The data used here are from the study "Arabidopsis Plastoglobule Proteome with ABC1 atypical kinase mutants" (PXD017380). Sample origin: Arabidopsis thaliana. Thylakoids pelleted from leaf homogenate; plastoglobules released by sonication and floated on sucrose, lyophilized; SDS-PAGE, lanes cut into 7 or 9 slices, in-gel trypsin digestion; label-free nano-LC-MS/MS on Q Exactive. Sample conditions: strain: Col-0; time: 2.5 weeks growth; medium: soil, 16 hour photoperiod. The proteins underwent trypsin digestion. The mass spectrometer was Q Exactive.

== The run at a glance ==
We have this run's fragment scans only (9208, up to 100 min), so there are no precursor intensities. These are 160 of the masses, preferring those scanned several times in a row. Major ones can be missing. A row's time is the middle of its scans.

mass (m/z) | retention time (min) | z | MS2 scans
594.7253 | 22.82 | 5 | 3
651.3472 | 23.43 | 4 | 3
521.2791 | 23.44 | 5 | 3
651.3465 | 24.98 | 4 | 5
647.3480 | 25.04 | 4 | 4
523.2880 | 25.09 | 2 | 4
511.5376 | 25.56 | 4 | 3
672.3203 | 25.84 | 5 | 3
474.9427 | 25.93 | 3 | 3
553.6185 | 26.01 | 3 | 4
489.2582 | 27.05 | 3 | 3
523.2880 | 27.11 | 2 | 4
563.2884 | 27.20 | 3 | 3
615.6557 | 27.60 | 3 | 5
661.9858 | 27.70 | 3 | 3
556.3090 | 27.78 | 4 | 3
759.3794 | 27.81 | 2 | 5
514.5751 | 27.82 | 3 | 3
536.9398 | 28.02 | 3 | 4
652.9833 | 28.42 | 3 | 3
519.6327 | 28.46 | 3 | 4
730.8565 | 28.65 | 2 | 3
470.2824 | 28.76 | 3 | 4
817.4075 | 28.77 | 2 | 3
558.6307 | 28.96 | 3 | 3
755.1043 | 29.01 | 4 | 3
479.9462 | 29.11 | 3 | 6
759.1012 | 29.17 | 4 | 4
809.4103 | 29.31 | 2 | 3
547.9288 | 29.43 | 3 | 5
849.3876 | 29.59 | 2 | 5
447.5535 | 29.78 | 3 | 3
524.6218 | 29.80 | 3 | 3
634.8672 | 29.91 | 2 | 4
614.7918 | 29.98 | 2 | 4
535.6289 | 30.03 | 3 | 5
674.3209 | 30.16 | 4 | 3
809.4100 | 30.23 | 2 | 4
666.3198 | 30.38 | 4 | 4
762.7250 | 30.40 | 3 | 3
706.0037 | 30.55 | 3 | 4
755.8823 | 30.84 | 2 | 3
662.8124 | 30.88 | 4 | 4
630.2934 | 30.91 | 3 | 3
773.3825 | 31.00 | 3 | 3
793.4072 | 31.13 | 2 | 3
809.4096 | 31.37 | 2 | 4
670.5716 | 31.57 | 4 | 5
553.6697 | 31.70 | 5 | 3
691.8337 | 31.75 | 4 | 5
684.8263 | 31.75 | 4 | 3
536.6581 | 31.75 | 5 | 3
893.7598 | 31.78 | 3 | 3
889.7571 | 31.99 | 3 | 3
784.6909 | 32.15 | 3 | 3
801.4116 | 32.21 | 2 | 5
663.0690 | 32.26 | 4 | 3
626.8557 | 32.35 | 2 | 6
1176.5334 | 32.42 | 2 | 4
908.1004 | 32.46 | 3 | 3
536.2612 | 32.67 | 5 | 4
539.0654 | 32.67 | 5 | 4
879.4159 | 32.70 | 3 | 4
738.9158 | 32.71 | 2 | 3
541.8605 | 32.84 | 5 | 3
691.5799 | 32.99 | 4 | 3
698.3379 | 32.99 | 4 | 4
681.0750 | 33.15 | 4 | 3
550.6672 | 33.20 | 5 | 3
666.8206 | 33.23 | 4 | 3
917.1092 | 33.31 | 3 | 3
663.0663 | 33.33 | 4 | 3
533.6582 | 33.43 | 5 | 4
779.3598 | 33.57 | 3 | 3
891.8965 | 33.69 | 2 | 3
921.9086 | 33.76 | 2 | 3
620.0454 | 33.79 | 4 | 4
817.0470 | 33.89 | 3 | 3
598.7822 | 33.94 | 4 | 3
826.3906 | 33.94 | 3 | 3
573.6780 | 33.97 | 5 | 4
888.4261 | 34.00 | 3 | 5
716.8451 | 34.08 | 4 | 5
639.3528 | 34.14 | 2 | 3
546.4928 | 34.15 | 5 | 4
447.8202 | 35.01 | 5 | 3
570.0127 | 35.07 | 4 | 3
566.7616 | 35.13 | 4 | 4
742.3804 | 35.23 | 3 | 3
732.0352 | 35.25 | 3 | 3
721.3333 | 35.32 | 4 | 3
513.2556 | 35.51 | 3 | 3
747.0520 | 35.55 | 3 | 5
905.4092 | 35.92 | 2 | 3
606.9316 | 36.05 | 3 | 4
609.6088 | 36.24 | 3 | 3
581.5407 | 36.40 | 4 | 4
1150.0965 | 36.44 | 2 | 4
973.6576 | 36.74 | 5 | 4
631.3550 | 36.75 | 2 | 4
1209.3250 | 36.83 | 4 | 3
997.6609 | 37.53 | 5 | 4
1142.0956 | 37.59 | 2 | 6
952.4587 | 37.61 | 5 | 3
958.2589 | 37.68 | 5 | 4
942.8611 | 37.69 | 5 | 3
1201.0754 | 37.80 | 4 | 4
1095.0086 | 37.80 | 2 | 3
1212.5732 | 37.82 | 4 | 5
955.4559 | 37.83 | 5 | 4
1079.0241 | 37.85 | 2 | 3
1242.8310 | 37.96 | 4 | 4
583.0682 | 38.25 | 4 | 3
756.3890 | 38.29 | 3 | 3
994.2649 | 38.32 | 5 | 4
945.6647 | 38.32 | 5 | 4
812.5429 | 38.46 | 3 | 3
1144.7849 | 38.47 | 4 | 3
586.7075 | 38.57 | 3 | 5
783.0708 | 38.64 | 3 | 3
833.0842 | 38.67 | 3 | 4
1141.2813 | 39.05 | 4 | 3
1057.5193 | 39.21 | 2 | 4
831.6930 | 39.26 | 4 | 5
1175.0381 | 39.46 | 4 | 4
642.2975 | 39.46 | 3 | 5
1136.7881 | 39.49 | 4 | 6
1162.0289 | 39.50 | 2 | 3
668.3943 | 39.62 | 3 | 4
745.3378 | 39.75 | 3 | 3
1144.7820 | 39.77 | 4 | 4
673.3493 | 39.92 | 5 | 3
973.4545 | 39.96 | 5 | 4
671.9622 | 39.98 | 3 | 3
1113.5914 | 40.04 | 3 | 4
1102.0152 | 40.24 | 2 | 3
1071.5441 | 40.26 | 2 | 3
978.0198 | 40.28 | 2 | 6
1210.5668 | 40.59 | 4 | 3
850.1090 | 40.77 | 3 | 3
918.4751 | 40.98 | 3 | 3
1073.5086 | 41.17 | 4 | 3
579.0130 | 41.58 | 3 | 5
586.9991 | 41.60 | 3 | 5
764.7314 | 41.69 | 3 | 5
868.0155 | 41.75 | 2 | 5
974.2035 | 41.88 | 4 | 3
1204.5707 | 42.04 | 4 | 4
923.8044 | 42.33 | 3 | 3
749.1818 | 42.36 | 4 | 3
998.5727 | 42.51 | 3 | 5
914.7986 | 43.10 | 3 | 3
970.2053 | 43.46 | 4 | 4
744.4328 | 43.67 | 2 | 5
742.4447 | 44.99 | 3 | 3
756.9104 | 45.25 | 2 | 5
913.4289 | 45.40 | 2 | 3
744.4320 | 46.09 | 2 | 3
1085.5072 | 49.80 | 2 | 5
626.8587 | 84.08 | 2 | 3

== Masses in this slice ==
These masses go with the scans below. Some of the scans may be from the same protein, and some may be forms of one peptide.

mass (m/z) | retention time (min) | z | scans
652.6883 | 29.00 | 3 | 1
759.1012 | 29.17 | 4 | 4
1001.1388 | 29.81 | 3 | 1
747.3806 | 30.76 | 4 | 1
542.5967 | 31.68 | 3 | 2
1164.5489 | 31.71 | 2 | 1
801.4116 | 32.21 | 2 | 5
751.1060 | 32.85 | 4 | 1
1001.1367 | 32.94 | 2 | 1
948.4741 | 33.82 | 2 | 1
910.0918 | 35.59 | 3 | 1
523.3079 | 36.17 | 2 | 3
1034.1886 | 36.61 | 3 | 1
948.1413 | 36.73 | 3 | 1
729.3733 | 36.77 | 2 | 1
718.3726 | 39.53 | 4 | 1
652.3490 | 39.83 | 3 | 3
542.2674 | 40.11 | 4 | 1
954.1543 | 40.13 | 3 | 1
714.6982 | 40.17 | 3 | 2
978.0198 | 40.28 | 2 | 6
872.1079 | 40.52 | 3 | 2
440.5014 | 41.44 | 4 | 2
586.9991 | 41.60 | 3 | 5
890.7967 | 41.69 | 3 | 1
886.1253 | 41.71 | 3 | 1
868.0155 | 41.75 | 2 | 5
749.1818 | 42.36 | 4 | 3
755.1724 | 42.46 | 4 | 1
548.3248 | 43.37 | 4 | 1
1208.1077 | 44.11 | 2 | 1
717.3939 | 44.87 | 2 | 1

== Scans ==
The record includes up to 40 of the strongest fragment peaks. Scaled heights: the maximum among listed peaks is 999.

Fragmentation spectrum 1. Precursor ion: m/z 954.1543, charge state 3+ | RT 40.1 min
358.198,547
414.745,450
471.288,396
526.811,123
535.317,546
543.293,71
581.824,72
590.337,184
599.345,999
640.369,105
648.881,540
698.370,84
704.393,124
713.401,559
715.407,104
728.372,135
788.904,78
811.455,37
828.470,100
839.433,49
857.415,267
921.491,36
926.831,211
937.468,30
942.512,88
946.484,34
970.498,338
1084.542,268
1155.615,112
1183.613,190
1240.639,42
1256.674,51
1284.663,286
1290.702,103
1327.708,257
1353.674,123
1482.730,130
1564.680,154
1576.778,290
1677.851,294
Peak annotations: 715.41 y6 | 358.20 y6^2+ | 414.75 y7^2+ | 471.29 y8^2+ | 535.32 y9^2+ | 599.35 y10^2+ | 648.88 y11^2+ | 713.40 y12^2+ | 1576.78 y13 | 788.90 y13^2+ | 1677.85 y14 | 839.43 y14^2+ | 543.29 b5 | 728.37 b7 | 857.42 b8 | 970.50 b9 | 1084.54 b10 | 1183.61 b11 | 1284.66 b12 | 1564.68 b14 | 698.37 y6-17 | 811.46 y7-17 | 526.81 y9-17^2+ | 640.37 y11-17^2+ | 704.39 y12-18^2+ | 937.47 y16-17^2+ | 1155.62 a11
Suggested sequence: GRDTLGQEINVTC[Trioxidation]EVQQLLGNNRVR [high, 90%]

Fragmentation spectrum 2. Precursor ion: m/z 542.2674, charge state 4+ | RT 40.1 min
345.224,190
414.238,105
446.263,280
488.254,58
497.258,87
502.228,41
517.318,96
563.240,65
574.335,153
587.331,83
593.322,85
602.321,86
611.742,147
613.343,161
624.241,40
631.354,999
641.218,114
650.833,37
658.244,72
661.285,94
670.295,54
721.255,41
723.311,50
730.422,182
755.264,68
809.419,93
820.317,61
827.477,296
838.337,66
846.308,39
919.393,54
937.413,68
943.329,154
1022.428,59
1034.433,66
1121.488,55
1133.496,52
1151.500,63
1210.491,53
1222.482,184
Peak annotations: 345.22 y3 | 517.32 y5 | 574.34 y6 | 631.35 y7 | 730.42 y8 | 827.48 y9 | 414.24 y9^2+ | 502.23 b5 | 641.22 b6 | 943.33 b9 | 613.34 y7-18 | 1222.48 b12-18
Suggested sequence: GMDVVDMGNPLSVPVGGATLGR with an aluminium ion in place of three protons (+23.958 Da) (unlocalised) [low, 40%]

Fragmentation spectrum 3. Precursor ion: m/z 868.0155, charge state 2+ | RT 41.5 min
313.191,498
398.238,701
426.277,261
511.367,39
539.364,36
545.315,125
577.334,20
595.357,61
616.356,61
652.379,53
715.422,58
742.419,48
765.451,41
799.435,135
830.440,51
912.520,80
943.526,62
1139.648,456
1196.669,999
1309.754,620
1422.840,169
Peak annotations: 398.24 y4 | 545.32 y5 | 616.36 y6 | 715.42 y7 | 830.44 y8 | 943.53 y9 | 1139.65 y11 | 1196.67 y12 | 1309.75 y13 | 1422.84 y14 | 313.19 b3 | 426.28 b4 | 539.36 b5
Suggested sequence: IAQIIGPVLDVAFPPGK [very high, 99%]

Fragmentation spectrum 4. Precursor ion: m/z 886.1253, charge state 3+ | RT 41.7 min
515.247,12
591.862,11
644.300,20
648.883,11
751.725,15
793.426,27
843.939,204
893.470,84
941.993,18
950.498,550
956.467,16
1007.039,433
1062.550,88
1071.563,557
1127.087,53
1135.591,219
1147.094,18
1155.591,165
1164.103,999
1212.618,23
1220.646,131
Peak annotations: 648.88 y11^2+ | 793.43 y13^2+ | 843.94 y14^2+ | 893.47 y15^2+ | 950.50 y16^2+ | 1007.04 y17^2+ | 1071.56 y18^2+ | 1135.59 y19^2+ | 1164.10 y20^2+ | 1220.65 y21^2+ | 515.25 b5 | 941.99 y16-17^2+ | 1062.55 y18-18^2+ | 1127.09 y19-17^2+ | 1155.59 y20-17^2+
Suggested sequence: DTLGQEINVTC[Carbamidomethyl]EVQQLLGNNRVR [high, 90%]

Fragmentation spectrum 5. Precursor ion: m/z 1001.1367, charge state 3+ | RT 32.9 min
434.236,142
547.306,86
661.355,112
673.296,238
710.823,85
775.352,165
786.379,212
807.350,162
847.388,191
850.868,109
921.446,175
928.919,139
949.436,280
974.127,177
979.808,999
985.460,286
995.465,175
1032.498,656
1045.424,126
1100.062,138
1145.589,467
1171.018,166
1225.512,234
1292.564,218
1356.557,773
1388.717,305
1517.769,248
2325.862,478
Peak annotations: 547.31 y5 | 661.36 y6 | 1032.50 y9 | 1145.59 y10 | 1388.72 y13 | 1517.77 y14 | 673.30 b6 | 786.38 b7 | 949.44 b8 | 1225.51 b10 | 1356.56 b11 | 807.35 b13^2+ | 850.87 b14^2+ | 928.92 b16^2+ | 985.46 b17^2+ | 1171.02 b20^2+ | 1292.56 b11-64 | 921.45 a8 | 979.81 prec-64^3+ | 995.47 prec-17^3+
Suggested sequence: TREGNDLYM[Oxidation]EMKESGVINEQNLAESK [low, 40%]; TREGNDLYM[Oxidation]EMKESGVINEQNIAESK [low, 40%]
I/L variants: identical fragment masses.

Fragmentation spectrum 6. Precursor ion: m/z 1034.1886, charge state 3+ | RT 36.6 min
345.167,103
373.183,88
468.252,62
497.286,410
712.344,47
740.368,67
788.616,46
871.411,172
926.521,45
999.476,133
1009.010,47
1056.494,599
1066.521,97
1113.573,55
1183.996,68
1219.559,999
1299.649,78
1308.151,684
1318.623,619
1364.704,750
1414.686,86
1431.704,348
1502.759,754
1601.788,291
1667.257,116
Peak annotations: 497.29 y5 | 740.37 y7 | 871.41 y8 | 999.48 y9 | 1056.49 y10 | 1219.56 y11 | 1318.62 y12 | 1431.70 y13 | 1502.76 y14 | 1601.79 y15 | 1009.01 y19^2+ | 1308.15 y24^2+ | 1364.70 y25^2+ | 1414.69 y13-17 | 1113.57 y21-18^2+ | 1299.65 y24-17^2+ | 468.25 b5-18 | 1066.52 b10-18
Suggested sequence: ESGVINEQNLAESKVALVYGQMNEPPGAR [low, 45%]; ESGVINEQNIAESKVALVYGQMNEPPGAR [low, 45%]
I/L variants: identical fragment masses.

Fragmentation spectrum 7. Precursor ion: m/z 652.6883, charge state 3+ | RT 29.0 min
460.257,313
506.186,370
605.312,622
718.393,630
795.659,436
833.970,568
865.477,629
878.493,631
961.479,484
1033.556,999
Peak annotations: 605.31 y5 | 718.39 y6 | 865.48 y7 | 1033.56 y9 | 833.97 y15^2+
Suggested sequence: TTSPIHKSAPAFIELDTK [high, 90%]

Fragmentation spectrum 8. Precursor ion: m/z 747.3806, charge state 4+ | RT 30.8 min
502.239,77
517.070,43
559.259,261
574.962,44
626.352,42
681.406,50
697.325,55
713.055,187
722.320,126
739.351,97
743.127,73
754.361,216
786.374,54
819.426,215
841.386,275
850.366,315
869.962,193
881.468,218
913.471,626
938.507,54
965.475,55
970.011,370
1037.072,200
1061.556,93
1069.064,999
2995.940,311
Peak annotations: 819.43 y14^2+ | 869.96 y15^2+ | 913.47 y16^2+ | 970.01 y17^2+ | 1069.06 y19^2+ | 713.06 y19^3+ | 502.24 b5 | 559.26 b6 | 722.32 b7 | 850.37 b8 | 881.47 y16-64^2+ | 1037.07 y19-64^2+ | 786.37 b8-64 | 743.13 prec-17^4+
Suggested sequence: M[Oxidation]PSAVGYQPTLSTEM[Oxidation]GTLQERITSTKK [high, 90%]

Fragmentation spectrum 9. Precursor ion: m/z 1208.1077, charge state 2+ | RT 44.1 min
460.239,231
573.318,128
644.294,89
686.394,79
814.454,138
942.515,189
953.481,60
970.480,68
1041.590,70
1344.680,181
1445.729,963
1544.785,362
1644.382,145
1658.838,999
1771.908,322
Peak annotations: 573.32 y5 | 686.39 y6 | 814.45 y7 | 942.52 y8 | 1041.59 y9 | 1344.68 y11 | 1445.73 y12 | 1544.79 y13 | 1658.84 y14 | 1771.91 y15 | 644.29 b6 | 970.48 b9
Suggested sequence: DTLGQEINVTC[Carbamidomethyl]E[Methyl]VQQLLGNNR [high, 90%]

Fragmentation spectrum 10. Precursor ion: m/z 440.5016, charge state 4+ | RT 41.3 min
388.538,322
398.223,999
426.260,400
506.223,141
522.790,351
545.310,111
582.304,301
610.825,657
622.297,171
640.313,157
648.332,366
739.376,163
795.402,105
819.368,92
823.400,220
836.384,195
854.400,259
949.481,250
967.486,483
Peak annotations: no ion series assigned
Suggested sequence: no reliable match

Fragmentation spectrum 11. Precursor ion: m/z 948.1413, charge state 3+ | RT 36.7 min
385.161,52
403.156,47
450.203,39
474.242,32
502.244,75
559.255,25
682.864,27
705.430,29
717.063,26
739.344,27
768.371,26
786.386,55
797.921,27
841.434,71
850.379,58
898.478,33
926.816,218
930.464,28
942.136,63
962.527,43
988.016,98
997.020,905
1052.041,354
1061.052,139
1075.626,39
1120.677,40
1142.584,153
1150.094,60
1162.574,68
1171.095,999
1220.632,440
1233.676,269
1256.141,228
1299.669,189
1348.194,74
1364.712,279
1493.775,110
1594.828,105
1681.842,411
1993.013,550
Against scan 8, the neutral mass is about 144.09 Da lighter. The peaks in common include that scan's b5, b6 and b8. Shifted by that mass, divided by the ion's charge: that scan's y15^2+ to 797.92 (y14^2+ here), y16^2+ to 841.43 (y15^2+ here), y19^2+ to 997.02 (y18^2+ here).
Peak annotations: 705.43 y6 | 962.53 y8 | 1075.63 y9 | 1233.68 y11 | 1364.71 y12 | 682.86 y12^2+ | 1493.78 y13 | 1594.83 y14 | 797.92 y14^2+ | 1681.84 y15 | 841.43 y15^2+ | 1993.01 y18 | 997.02 y18^2+ | 1061.05 y19^2+ | 1142.58 y20^2+ | 1171.10 y21^2+ | 1220.63 y22^2+ | 1256.14 y23^2+ | 1299.67 y24^2+ | 1348.19 y25^2+ | 502.24 b5 | 559.26 b6 | 850.38 b8 | 988.02 y18-18^2+ | 1052.04 y19-18^2+ | 1162.57 y21-17^2+ | 385.16 b4-18 | 786.39 b8-64 | 474.24 a5 | 942.14 prec-18^3+
Suggested sequence: M[Oxidation]PSAVGYQPTLSTEMGTLQERITSTK [very high, 99%]

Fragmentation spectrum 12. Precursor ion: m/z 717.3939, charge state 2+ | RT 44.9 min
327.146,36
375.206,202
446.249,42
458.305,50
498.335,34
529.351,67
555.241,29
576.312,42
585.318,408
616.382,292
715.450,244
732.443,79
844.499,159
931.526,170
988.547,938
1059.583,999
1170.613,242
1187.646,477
Peak annotations: 458.31 y4 | 529.35 y5 | 616.38 y6 | 715.45 y7 | 844.50 y8 | 931.53 y9 | 988.55 y10 | 1059.58 y11 | 1187.65 y12 | 375.21 b3 | 446.25 b4 | 1170.61 y12-17 | 585.32 y12-18^2+
Suggested sequence: FVQAGSEVSALLGR [very high, 99%]

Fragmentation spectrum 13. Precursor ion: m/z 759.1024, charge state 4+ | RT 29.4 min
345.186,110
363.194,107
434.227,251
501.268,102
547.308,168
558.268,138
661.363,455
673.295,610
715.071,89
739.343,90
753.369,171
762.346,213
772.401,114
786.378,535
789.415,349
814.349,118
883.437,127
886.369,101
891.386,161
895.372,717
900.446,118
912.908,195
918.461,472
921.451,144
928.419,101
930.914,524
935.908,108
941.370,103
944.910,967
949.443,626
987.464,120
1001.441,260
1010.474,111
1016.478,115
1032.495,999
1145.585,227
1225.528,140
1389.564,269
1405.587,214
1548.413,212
Peak annotations: 363.19 y3 | 434.23 y4 | 547.31 y5 | 661.36 y6 | 789.42 y7 | 918.46 y8 | 1032.50 y9 | 1145.59 y10 | 558.27 b5 | 673.30 b6 | 786.38 b7 | 949.44 b8 | 1225.53 b10 | 895.37 b15^2+ | 944.91 b16^2+ | 1001.44 b17^2+ | 345.19 y3-18 | 772.40 y7-17 | 900.45 y8-18 | 814.35 b13-18^2+ | 886.37 b15-18^2+ | 935.91 b16-18^2+ | 921.45 a8
Suggested sequence: TREGNDLYM[Oxidation]EM[Dioxidation]KESGVINEQNLAESK [low, 45%]; TREGNDLYM[Oxidation]EM[Dioxidation]KESGVINEQNIAESK [low, 45%]
I/L variants: identical fragment masses.

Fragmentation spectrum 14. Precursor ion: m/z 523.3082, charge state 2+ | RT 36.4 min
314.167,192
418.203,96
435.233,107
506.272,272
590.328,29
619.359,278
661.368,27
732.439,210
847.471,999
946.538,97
Peak annotations: 435.23 y3 | 506.27 y4 | 619.36 y5 | 732.44 y6 | 847.47 y7 | 946.54 y8 | 314.17 b3 | 418.20 y3-17
Suggested sequence: VVDLLAPYR [very high, 99%]

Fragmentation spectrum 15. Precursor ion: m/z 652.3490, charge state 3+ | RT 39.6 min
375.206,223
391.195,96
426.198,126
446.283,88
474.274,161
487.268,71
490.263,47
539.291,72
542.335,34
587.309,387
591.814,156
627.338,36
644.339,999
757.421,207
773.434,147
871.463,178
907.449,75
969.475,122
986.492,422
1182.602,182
Peak annotations: 391.20 y3 | 490.26 y4 | 587.31 y5 | 644.34 y6 | 757.42 y7 | 871.46 y8 | 986.49 y9 | 1182.60 y11 | 591.81 y11^2+ | 375.21 b3 | 474.27 b4 | 773.43 b7 | 969.48 y9-17 | 627.34 b6-17 | 426.20 int. PVDN
Suggested sequence: IFNVLGEPVDNLGPVDTR [very high, 99%]

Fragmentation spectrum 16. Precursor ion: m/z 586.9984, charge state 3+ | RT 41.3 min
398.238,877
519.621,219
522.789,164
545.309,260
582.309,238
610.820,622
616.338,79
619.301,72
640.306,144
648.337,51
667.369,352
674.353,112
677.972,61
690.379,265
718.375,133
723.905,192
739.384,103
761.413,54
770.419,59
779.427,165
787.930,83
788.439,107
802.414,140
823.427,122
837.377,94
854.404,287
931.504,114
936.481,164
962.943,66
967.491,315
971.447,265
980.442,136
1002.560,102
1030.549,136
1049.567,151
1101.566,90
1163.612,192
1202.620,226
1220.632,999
Peak annotations: no ion series assigned
Suggested sequence: no reliable match

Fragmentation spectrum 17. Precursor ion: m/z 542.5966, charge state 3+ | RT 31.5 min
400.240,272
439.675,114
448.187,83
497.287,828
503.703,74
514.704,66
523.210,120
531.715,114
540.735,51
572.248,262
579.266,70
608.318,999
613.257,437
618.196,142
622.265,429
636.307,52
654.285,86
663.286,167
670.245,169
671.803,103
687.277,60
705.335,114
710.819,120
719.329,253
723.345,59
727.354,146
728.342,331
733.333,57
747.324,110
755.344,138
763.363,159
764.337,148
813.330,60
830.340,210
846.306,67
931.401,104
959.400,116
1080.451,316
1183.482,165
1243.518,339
Peak annotations: 400.24 y4 | 497.29 y5 | 764.34 y7 | 448.19 y8^2+ | 1080.45 y10 | 540.74 y10^2+ | 1243.52 y11 | 622.27 y11^2+ | 671.80 y12^2+ | 728.34 y13^2+ | 439.68 y8-17^2+ | 503.70 y9-17^2+ | 531.72 y10-18^2+ | 613.26 y11-18^2+ | 663.29 y12-17^2+ | 719.33 y13-18^2+ | 755.34 y14-17^2+
Suggested sequence: VALVYGQMNEPPGAR + an aluminium ion in place of three protons (+23.958 Da) (site open) [high, 90%]

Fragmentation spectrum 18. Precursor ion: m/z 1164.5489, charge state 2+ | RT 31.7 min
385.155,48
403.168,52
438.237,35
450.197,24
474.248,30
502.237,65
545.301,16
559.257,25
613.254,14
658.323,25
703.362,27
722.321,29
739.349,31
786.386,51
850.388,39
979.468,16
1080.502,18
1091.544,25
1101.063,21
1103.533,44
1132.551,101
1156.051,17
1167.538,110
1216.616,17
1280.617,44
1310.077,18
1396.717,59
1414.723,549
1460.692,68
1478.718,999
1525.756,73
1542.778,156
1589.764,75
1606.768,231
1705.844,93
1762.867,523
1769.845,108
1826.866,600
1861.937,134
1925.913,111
Against scan 11, the neutral mass is about 514.32 Da lighter. The peaks in common include that scan's b5, b6 and b8. Shifted by that mass: that scan's y13 to 979.47 (y8 here), y14 to 1080.50 (y9 here), y15 to 1167.54 (y10 here), y18 to 1478.72 (y13 here).
Peak annotations: 545.30 y4 | 703.36 y6 | 979.47 y8 | 1080.50 y9 | 1167.54 y10 | 1280.62 y11 | 1478.72 y13 | 1606.77 y14 | 1769.85 y15 | 1826.87 y16 | 1925.91 y17 | 403.17 b4 | 502.24 b5 | 559.26 b6 | 722.32 b7 | 850.39 b8 | 1103.53 y10-64 | 1216.62 y11-64 | 1414.72 y13-64 | 1542.78 y14-64 | 1589.76 y14-17 | 1705.84 y15-64 | 1762.87 y16-64 | 1861.94 y17-64 | 385.16 b4-18 | 438.24 b5-64 | 658.32 b7-64 | 786.39 b8-64 | 1460.69 b14-18 | 1132.55 prec-64^2+ | 1156.05 prec-17^2+
Suggested sequence: M[Oxidation]PSAVGYQPTLSTEM[Oxidation]GTLQER [very high, 99%]

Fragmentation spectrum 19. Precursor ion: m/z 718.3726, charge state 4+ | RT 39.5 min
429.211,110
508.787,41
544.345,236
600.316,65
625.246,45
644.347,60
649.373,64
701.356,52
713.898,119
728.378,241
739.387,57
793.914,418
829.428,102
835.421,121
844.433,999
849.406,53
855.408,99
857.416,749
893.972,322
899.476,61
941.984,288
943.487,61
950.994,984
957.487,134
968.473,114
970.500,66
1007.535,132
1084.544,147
Peak annotations: 649.37 y11^2+ | 713.90 y12^2+ | 793.91 y13^2+ | 844.43 y14^2+ | 893.97 y15^2+ | 950.99 y16^2+ | 1007.54 y17^2+ | 600.32 b6 | 728.38 b7 | 857.42 b8 | 429.21 b8^2+ | 970.50 b9 | 1084.54 b10 | 941.98 y16-18^2+ | 829.43 a8
Suggested sequence: GRDTLGQEINVTC[Carbamidomethyl]EVQQLLGN[Deamidated]NRVR [low, 50%]; GRDTLGQEINVTC[Carbamidomethyl]EVQQLLGNN[Deamidated]RVR [very low, 35%]
The peaks do not settle the modification site.

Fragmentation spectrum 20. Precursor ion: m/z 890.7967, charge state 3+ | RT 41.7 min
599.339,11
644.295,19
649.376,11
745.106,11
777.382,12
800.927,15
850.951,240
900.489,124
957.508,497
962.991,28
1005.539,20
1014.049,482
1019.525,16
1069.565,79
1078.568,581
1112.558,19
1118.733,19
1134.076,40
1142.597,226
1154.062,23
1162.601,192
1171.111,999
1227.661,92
Peak annotations: 599.34 y10^2+ | 850.95 y14^2+ | 900.49 y15^2+ | 957.51 y16^2+ | 1014.05 y17^2+ | 1078.57 y18^2+ | 1142.60 y19^2+ | 1171.11 y20^2+ | 1227.66 y21^2+ | 644.30 b6 | 1005.54 y17-17^2+ | 1069.57 y18-18^2+ | 1134.08 y19-17^2+ | 1162.60 y20-17^2+
Suggested sequence: DTLGQEINVTC[Carbamidomethyl]E[Methyl]VQQLLGNNRVR [very low, 20%]; DTLGQEINVTC[Carbamidomethyl]EVQQLLGNNR[Methyl]VR [very low, 15%]
The peaks do not settle the modification site.

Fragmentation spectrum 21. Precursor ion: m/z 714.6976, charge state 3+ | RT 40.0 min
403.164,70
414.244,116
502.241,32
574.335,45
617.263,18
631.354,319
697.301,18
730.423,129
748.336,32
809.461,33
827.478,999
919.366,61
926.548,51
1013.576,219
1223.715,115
Peak annotations: 574.34 y6 | 631.35 y7 | 730.42 y8 | 827.48 y9 | 414.24 y9^2+ | 926.55 y10 | 1013.58 y11 | 1223.72 y13 | 403.16 b4 | 502.24 b5 | 617.26 b6 | 919.37 b9 | 809.46 y9-18
Suggested sequence: GMDVVDMGNPLSVPVGGATLGR [high, 90%]

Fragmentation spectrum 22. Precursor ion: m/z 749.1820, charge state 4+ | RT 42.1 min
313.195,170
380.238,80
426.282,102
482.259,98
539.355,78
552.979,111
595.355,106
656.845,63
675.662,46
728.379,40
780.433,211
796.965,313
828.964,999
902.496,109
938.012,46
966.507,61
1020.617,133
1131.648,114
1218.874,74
Peak annotations: 780.43 y14^2+ | 828.96 y15^2+ | 552.98 y15^3+ | 902.50 y16^2+ | 938.01 y17^2+ | 539.36 b5 | 1020.62 b10 | 796.97 y15-64^2+
Suggested sequence: IAQIIGPVLDVAFPPGKM[Oxidation]PNIYNALVVK [low, 60%]

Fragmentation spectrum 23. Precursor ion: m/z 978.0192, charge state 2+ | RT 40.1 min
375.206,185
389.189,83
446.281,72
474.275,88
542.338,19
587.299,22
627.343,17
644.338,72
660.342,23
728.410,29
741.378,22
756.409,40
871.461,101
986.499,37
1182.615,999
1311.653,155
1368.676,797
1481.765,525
The same neutral mass as scan 15, at another charge. Shared peaks include that scan's b3, b4, y6, y8, y9 and y11.
Peak annotations: 644.34 y6 | 871.46 y8 | 986.50 y9 | 1182.62 y11 | 1311.65 y12 | 1368.68 y13 | 1481.77 y14 | 741.38 y14^2+ | 375.21 b3 | 474.28 b4 | 627.34 b6-17 | 446.28 a4
Suggested sequence: IFNVLGEPVDNLGPVDTR [high, 90%]

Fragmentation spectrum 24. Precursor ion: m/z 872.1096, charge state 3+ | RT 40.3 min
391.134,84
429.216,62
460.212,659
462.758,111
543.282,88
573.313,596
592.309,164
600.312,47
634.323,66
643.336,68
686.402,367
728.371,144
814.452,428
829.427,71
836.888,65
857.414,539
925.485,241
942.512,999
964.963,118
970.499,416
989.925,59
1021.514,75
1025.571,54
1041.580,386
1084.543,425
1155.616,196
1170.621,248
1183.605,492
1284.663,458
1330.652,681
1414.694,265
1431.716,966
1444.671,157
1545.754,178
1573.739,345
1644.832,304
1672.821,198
Against scan 9, this peptide measures about 199.11 Da heavier. Shared peaks include scan 9's y5, y6, y7, y8 and y9. Moved by the same mass: scan 9's y12 to 1644.83 (y14 here).
Peak annotations: 573.31 y5 | 686.40 y6 | 814.45 y7 | 942.51 y8 | 1041.58 y9 | 1170.62 y10 | 1330.65 y11 | 1431.72 y12 | 1644.83 y14 | 543.28 b5 | 600.31 b6 | 728.37 b7 | 857.41 b8 | 429.22 b8^2+ | 970.50 b9 | 1084.54 b10 | 1183.61 b11 | 592.31 b11^2+ | 1284.66 b12 | 1444.67 b13 | 1573.74 b14 | 1672.82 b15 | 836.89 b15^2+ | 964.96 b17^2+ | 1021.51 b18^2+ | 925.49 y8-17 | 1414.69 y12-17 | 634.32 b12-17^2+ | 1155.62 a11
Suggested sequence: GRDTLGQEINVTC[Carbamidomethyl]EVQQLLGNNR [very high, 99%]

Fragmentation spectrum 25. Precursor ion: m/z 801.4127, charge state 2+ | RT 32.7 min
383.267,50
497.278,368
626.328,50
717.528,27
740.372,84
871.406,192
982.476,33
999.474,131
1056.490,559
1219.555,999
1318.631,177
Compared with scan 17, this peptide measures about 23.96 Da lighter. The peaks in common include scan 17's y5. Moved by the same mass: scan 17's y7 to 740.37, y10 to 1056.49, y11 to 1219.56.
Peak annotations: 497.28 y5 | 626.33 y6 | 740.37 y7 | 871.41 y8 | 999.47 y9 | 1056.49 y10 | 1219.56 y11 | 1318.63 y12 | 383.27 b4
Suggested sequence: VALVYGQMNEPPGAR [very high, 99%]

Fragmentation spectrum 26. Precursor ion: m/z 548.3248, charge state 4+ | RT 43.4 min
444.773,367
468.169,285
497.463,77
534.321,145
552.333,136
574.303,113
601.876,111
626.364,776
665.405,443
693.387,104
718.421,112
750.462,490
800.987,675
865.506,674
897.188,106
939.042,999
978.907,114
Peak annotations: 444.77 y7^2+ | 665.41 y11^2+ | 750.46 y13^2+ | 800.99 y14^2+ | 534.32 y14^3+ | 865.51 y15^2+ | 939.04 y16^2+ | 626.36 y16^3+
Suggested sequence: LSIFETGIKVVDLLAPYRR [high, 90%]

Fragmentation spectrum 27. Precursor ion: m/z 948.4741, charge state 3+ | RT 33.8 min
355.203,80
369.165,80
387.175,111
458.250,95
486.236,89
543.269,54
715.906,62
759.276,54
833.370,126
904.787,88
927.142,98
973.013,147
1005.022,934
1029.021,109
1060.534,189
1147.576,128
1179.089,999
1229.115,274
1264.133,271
Peak annotations: 1005.02 y18^2+ | 1179.09 y21^2+ | 1264.13 y23^2+ | 387.18 b4 | 486.24 b5 | 543.27 b6 | 1060.53 y19-17^2+ | 369.17 b4-18
Suggested sequence: MPSAVGYQPTLSTEM[Oxidation]GTLQERITSTK as its M+1 isotope [low, 60%]

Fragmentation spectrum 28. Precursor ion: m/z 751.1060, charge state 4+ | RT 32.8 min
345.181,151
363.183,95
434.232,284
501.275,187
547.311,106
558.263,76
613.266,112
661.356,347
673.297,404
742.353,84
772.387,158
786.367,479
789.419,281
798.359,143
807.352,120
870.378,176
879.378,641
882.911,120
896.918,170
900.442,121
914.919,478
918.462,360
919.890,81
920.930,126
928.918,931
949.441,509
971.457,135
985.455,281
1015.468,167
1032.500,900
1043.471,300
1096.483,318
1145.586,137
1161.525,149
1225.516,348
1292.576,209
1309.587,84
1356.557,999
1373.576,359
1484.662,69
Peak annotations: 363.18 y3 | 434.23 y4 | 547.31 y5 | 661.36 y6 | 789.42 y7 | 918.46 y8 | 1032.50 y9 | 1145.59 y10 | 558.26 b5 | 673.30 b6 | 786.37 b7 | 949.44 b8 | 1096.48 b9 | 1225.52 b10 | 613.27 b10^2+ | 1356.56 b11 | 1484.66 b12 | 807.35 b13^2+ | 879.38 b15^2+ | 928.92 b16^2+ | 985.46 b17^2+ | 345.18 y3-18 | 772.39 y7-17 | 900.44 y8-18 | 1015.47 y9-17 | 1161.53 b10-64 | 798.36 b13-18^2+ | 870.38 b15-18^2+ | 919.89 b16-18^2+
Suggested sequence: TREGNDLYM[Oxidation]EMKESGVINEQNLAESK [low, 50%]; TREGNDLYM[Oxidation]EMKESGVINEQNIAESK [low, 50%]
I/L variants: identical fragment masses.

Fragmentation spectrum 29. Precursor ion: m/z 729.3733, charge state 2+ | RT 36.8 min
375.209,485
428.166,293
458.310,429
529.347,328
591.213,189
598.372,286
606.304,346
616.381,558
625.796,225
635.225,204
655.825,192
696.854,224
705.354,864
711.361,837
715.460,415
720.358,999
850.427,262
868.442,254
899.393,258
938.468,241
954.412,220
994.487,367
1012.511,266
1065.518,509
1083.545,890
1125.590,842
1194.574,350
Relative to scan 12, this peptide measures about 23.96 Da heavier. Shared peaks include that scan's b3, y4, y5, y6 and y7. Shifted by that mass: scan 12's y8 to 868.44, y10 to 1012.51, y11 to 1083.55.
Peak annotations: 458.31 y4 | 529.35 y5 | 616.38 y6 | 715.46 y7 | 868.44 y8 | 1012.51 y10 | 1083.55 y11 | 606.30 y12^2+ | 655.83 y13^2+ | 375.21 b3 | 598.37 y6-18 | 850.43 y8-18 | 938.47 y9-17 | 994.49 y10-18 | 1065.52 y11-18 | 1194.57 y12-17 | 720.36 prec-18^2+
Suggested sequence: FVQAGSEVSALLGR with an aluminium ion in place of three protons (+23.958 Da) (unlocalised) [high, 90%]

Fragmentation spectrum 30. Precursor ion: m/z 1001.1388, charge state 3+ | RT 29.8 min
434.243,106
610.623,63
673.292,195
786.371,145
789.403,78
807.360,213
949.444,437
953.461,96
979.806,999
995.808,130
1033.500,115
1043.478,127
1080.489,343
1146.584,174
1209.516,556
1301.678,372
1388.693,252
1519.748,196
Peak annotations: 789.40 y7 | 1301.68 y12 | 1388.69 y13 | 673.29 b6 | 786.37 b7 | 949.44 b8 | 1080.49 b9 | 1209.52 b10 | 807.36 b13^2+ | 979.81 prec-64^3+
Suggested sequence: TREGNDLYMEM[Oxidation]KESGVINEQNLAESK [low, 45%]; TREGNDLYMEM[Oxidation]KESGVINEQNIAESK [low, 45%]
I/L variants: identical fragment masses.

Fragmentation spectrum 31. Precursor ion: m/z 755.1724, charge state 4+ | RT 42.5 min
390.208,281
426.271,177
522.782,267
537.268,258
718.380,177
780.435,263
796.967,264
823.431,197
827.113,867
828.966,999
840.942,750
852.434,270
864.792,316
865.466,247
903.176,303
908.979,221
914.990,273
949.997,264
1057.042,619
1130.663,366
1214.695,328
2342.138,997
Peak annotations: 1130.66 y10 | 780.44 y14^2+ | 828.97 y15^2+ | 1057.04 y19^2+ | 827.11 y23^3+ | 864.79 y24^3+ | 426.27 b4 | 1214.70 b12 | 796.97 y15-64^2+
Suggested sequence: IAQIIGPVLDVAFPPGKM[Oxidation]PNIYNALVVK with an aluminium ion in place of three protons (+23.958 Da) (unlocalised) [low, 40%]

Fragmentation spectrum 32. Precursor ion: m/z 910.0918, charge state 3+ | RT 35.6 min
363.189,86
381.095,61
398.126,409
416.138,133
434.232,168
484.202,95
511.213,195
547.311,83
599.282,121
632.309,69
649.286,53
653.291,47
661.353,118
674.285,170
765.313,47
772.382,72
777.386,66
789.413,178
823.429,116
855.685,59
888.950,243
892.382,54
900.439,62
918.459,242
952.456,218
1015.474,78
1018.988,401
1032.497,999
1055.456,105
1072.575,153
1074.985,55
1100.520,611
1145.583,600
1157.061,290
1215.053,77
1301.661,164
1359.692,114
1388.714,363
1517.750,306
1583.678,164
Peak annotations: 363.19 y3 | 547.31 y5 | 661.35 y6 | 789.41 y7 | 918.46 y8 | 1032.50 y9 | 1145.58 y10 | 1301.66 y12 | 1388.71 y13 | 1517.75 y14 | 823.43 y15^2+ | 888.95 y16^2+ | 1018.99 y18^2+ | 1100.52 y19^2+ | 1157.06 y20^2+ | 416.14 b4 | 1583.68 b14 | 772.38 y7-17 | 900.44 y8-18 | 1015.47 y9-17 | 511.21 b5-18 | 674.29 b6-18
Suggested sequence: EGNDLYMEMKESGVINEQNLAESK [low, 50%]; EGNDLYMEMKESGVINEQNIAESK [low, 50%]
I/L variants: identical fragment masses.

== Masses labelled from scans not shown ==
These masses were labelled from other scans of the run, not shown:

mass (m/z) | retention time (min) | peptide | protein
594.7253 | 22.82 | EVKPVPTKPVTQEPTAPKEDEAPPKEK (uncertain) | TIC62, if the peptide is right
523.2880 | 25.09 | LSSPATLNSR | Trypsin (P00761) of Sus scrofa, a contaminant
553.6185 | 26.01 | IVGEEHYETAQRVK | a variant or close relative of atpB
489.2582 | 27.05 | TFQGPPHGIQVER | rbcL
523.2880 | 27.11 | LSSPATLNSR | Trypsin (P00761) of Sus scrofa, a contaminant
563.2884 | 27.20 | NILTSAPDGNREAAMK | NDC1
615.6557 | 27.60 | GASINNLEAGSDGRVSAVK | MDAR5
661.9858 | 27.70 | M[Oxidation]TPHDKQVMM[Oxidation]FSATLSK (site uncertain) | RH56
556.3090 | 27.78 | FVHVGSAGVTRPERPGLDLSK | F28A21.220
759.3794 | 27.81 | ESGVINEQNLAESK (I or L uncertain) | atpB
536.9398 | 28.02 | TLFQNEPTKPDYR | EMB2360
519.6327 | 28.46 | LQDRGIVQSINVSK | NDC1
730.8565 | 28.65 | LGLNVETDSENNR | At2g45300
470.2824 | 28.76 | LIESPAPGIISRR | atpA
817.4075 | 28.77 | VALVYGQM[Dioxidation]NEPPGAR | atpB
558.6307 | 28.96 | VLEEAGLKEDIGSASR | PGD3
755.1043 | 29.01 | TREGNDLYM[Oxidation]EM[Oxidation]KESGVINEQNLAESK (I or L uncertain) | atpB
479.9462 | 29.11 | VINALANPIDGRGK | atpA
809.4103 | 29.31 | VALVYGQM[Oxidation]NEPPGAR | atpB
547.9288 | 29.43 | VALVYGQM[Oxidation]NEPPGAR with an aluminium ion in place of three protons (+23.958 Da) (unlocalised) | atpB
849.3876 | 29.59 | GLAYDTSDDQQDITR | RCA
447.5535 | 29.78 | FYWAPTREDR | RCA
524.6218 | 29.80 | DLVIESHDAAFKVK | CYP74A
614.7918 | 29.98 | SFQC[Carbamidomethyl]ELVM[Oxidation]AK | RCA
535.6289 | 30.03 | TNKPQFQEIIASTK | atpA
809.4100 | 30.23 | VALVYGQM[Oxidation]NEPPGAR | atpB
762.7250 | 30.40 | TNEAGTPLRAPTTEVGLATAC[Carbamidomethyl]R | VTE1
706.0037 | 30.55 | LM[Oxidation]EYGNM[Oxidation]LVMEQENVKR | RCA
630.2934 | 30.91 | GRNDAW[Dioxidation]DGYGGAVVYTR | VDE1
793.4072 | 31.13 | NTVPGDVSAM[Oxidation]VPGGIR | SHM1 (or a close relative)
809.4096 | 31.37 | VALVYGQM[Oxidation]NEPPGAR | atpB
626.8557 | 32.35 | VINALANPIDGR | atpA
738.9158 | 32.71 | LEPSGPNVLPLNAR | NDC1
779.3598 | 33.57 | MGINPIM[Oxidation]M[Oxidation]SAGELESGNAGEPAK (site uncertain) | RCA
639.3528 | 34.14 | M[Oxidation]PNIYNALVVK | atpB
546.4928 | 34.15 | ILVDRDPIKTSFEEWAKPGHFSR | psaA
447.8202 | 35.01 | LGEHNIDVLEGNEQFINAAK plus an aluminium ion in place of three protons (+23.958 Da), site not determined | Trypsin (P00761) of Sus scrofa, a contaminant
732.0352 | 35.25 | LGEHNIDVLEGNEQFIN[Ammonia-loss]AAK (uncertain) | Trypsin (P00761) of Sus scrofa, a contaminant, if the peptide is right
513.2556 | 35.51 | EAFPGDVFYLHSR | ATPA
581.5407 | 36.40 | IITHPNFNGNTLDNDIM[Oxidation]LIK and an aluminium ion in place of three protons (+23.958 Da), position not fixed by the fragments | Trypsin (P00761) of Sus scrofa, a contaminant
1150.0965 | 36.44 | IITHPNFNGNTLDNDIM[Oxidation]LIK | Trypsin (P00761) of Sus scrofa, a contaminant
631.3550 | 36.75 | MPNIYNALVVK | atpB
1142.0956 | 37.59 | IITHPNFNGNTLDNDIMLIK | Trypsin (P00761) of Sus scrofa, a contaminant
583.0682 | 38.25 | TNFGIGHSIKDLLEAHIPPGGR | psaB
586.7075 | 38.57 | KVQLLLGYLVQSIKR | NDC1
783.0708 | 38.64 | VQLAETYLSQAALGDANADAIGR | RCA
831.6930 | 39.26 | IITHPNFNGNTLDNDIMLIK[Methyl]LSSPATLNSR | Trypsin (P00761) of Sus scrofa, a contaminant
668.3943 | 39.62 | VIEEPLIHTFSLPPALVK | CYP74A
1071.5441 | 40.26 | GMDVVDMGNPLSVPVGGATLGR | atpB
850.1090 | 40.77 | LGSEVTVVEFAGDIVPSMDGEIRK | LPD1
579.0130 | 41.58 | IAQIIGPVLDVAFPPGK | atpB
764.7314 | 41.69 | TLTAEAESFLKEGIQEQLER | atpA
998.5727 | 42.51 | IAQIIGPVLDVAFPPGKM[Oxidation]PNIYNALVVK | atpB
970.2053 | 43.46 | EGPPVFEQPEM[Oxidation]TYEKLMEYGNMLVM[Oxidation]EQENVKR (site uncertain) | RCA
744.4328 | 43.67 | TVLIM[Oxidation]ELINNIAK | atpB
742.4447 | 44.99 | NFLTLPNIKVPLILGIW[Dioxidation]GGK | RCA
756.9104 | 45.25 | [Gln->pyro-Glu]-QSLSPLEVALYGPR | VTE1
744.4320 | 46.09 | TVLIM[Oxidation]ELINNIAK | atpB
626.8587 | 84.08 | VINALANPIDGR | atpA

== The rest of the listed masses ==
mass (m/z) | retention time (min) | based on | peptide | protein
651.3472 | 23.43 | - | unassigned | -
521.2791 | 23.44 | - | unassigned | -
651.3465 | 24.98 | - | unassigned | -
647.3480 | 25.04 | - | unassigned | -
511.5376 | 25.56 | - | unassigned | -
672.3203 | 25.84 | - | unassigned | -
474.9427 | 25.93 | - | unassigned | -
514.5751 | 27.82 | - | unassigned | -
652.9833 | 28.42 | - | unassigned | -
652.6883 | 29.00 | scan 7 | TTSPIHKSAPAFIELDTK | atpB
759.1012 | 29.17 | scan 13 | TREGNDLYM[Oxidation]EM[Dioxidation]KESGVINEQNLAESK (I or L uncertain) | atpB
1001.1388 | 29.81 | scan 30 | TREGNDLYMEM[Oxidation]KESGVINEQNLAESK (I or L uncertain) | atpB
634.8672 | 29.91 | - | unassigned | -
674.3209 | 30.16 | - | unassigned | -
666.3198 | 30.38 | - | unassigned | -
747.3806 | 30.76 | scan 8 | M[Oxidation]PSAVGYQPTLSTEM[Oxidation]GTLQERITSTKK | atpB
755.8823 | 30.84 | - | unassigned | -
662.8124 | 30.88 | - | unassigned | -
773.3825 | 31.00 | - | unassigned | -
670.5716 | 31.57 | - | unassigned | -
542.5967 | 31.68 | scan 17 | VALVYGQMNEPPGAR with an aluminium ion in place of three protons (+23.958 Da); the site is not settled | atpB
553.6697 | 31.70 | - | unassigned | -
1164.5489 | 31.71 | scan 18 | M[Oxidation]PSAVGYQPTLSTEM[Oxidation]GTLQER | atpB
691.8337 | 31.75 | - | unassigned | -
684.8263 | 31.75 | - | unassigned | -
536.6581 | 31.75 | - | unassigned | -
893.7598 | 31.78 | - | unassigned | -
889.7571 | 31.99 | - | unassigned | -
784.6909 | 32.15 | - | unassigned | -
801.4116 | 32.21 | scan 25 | VALVYGQMNEPPGAR | atpB
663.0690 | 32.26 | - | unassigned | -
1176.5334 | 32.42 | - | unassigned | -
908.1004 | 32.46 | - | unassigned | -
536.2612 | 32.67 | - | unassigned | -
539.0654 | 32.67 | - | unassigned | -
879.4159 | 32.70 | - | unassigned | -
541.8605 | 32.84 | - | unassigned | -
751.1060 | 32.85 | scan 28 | TREGNDLYM[Oxidation]EMKESGVINEQNLAESK (I or L uncertain) | atpB
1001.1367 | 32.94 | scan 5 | TREGNDLYM[Oxidation]EMKESGVINEQNLAESK (I or L uncertain) | atpB
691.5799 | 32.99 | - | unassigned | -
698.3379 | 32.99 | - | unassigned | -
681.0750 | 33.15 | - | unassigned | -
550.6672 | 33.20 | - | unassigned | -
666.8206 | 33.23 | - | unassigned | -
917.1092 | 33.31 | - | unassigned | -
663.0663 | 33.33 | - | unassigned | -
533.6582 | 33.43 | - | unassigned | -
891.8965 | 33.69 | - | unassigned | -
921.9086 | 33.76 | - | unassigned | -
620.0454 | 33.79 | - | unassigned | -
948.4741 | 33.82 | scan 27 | MPSAVGYQPTLSTEM[Oxidation]GTLQERITSTK as its M+1 isotope (uncertain) | atpB, if the peptide is right
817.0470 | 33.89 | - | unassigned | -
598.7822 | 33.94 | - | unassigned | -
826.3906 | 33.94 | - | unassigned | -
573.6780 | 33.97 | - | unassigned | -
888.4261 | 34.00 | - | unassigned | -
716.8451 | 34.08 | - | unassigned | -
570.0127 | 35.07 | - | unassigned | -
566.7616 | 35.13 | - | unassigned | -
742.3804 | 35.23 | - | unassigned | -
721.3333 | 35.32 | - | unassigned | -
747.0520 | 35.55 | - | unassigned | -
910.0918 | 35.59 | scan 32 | EGNDLYMEMKESGVINEQNLAESK (I or L uncertain) | atpB
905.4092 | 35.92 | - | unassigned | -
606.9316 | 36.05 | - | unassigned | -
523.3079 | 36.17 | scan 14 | VVDLLAPYR | atpB
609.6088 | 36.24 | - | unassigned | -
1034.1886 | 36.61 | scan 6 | ESGVINEQNLAESKVALVYGQMNEPPGAR (I or L uncertain) | atpB
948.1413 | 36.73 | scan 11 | M[Oxidation]PSAVGYQPTLSTEMGTLQERITSTK | atpB
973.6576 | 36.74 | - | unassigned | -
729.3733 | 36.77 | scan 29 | FVQAGSEVSALLGR and an aluminium ion in place of three protons (+23.958 Da), position not fixed by the fragments | atpB
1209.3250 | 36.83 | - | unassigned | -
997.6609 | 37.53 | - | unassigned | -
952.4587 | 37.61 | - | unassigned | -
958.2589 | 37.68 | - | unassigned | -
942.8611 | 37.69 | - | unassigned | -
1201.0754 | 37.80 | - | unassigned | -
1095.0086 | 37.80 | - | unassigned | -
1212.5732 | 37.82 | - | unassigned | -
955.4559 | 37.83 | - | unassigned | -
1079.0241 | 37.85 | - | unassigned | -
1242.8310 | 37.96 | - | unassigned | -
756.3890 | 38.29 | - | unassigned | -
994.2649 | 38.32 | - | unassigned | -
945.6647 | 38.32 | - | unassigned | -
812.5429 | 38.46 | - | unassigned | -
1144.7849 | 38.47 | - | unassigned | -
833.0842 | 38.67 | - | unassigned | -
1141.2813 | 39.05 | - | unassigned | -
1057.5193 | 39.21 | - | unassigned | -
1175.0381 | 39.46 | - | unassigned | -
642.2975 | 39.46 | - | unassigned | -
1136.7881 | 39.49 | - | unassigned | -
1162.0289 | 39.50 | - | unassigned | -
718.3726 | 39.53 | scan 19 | GRDTLGQEINVTC[Carbamidomethyl]EVQQLLGN[Deamidated]NRVR (site uncertain) | atpB
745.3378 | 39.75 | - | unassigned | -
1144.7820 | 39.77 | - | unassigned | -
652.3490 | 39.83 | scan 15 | IFNVLGEPVDNLGPVDTR | atpB
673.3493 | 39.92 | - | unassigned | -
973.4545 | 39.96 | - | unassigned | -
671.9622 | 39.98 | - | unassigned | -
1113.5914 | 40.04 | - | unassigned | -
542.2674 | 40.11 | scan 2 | GMDVVDMGNPLSVPVGGATLGR plus an aluminium ion in place of three protons (+23.958 Da), site not determined (only a guess) | atpB, if the peptide is right
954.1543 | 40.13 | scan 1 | GRDTLGQEINVTC[Trioxidation]EVQQLLGNNRVR | atpB
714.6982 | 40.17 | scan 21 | GMDVVDMGNPLSVPVGGATLGR | atpB
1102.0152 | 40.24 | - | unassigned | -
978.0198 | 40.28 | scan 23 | IFNVLGEPVDNLGPVDTR | atpB
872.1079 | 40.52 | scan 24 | GRDTLGQEINVTC[Carbamidomethyl]EVQQLLGNNR | atpB
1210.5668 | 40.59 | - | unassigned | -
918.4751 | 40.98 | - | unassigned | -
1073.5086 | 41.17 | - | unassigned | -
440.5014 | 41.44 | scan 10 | unassigned | -
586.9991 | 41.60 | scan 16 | unassigned | -
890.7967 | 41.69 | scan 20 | DTLGQEINVTC[Carbamidomethyl]E[Methyl]VQQLLGNNRVR (only a guess) | atpB, if the peptide is right
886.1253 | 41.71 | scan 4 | DTLGQEINVTC[Carbamidomethyl]EVQQLLGNNRVR | atpB
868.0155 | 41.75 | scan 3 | IAQIIGPVLDVAFPPGK | atpB
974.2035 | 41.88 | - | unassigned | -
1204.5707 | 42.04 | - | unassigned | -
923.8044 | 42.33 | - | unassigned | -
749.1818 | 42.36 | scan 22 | IAQIIGPVLDVAFPPGKM[Oxidation]PNIYNALVVK (uncertain) | atpB, if the peptide is right
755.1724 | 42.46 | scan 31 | IAQIIGPVLDVAFPPGKM[Oxidation]PNIYNALVVK plus an aluminium ion in place of three protons (+23.958 Da), site not determined (only a guess) | atpB, if the peptide is right
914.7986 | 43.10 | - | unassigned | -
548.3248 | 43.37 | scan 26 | LSIFETGIKVVDLLAPYRR | atpB
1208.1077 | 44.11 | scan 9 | DTLGQEINVTC[Carbamidomethyl]E[Methyl]VQQLLGNNR | atpB
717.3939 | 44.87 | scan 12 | FVQAGSEVSALLGR | atpB
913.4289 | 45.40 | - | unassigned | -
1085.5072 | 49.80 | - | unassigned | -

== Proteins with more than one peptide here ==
- Scans 1, 3, 4, 5, 6, 7, 8, 9, 11, 12, 13, 14, 15, 17, 18, 19, 21, 23, 24, 25, 26, 28, 29, 30 and 32: 18 peptides of ATP synthase subunit beta, chloroplastic (atpB, P19366). These scans cover residues 23-39, 51-75, 88-164, 206-246 and 278-318 of its 498 residues. Scans 2, 20, 22, 27 and 31 may belong here too.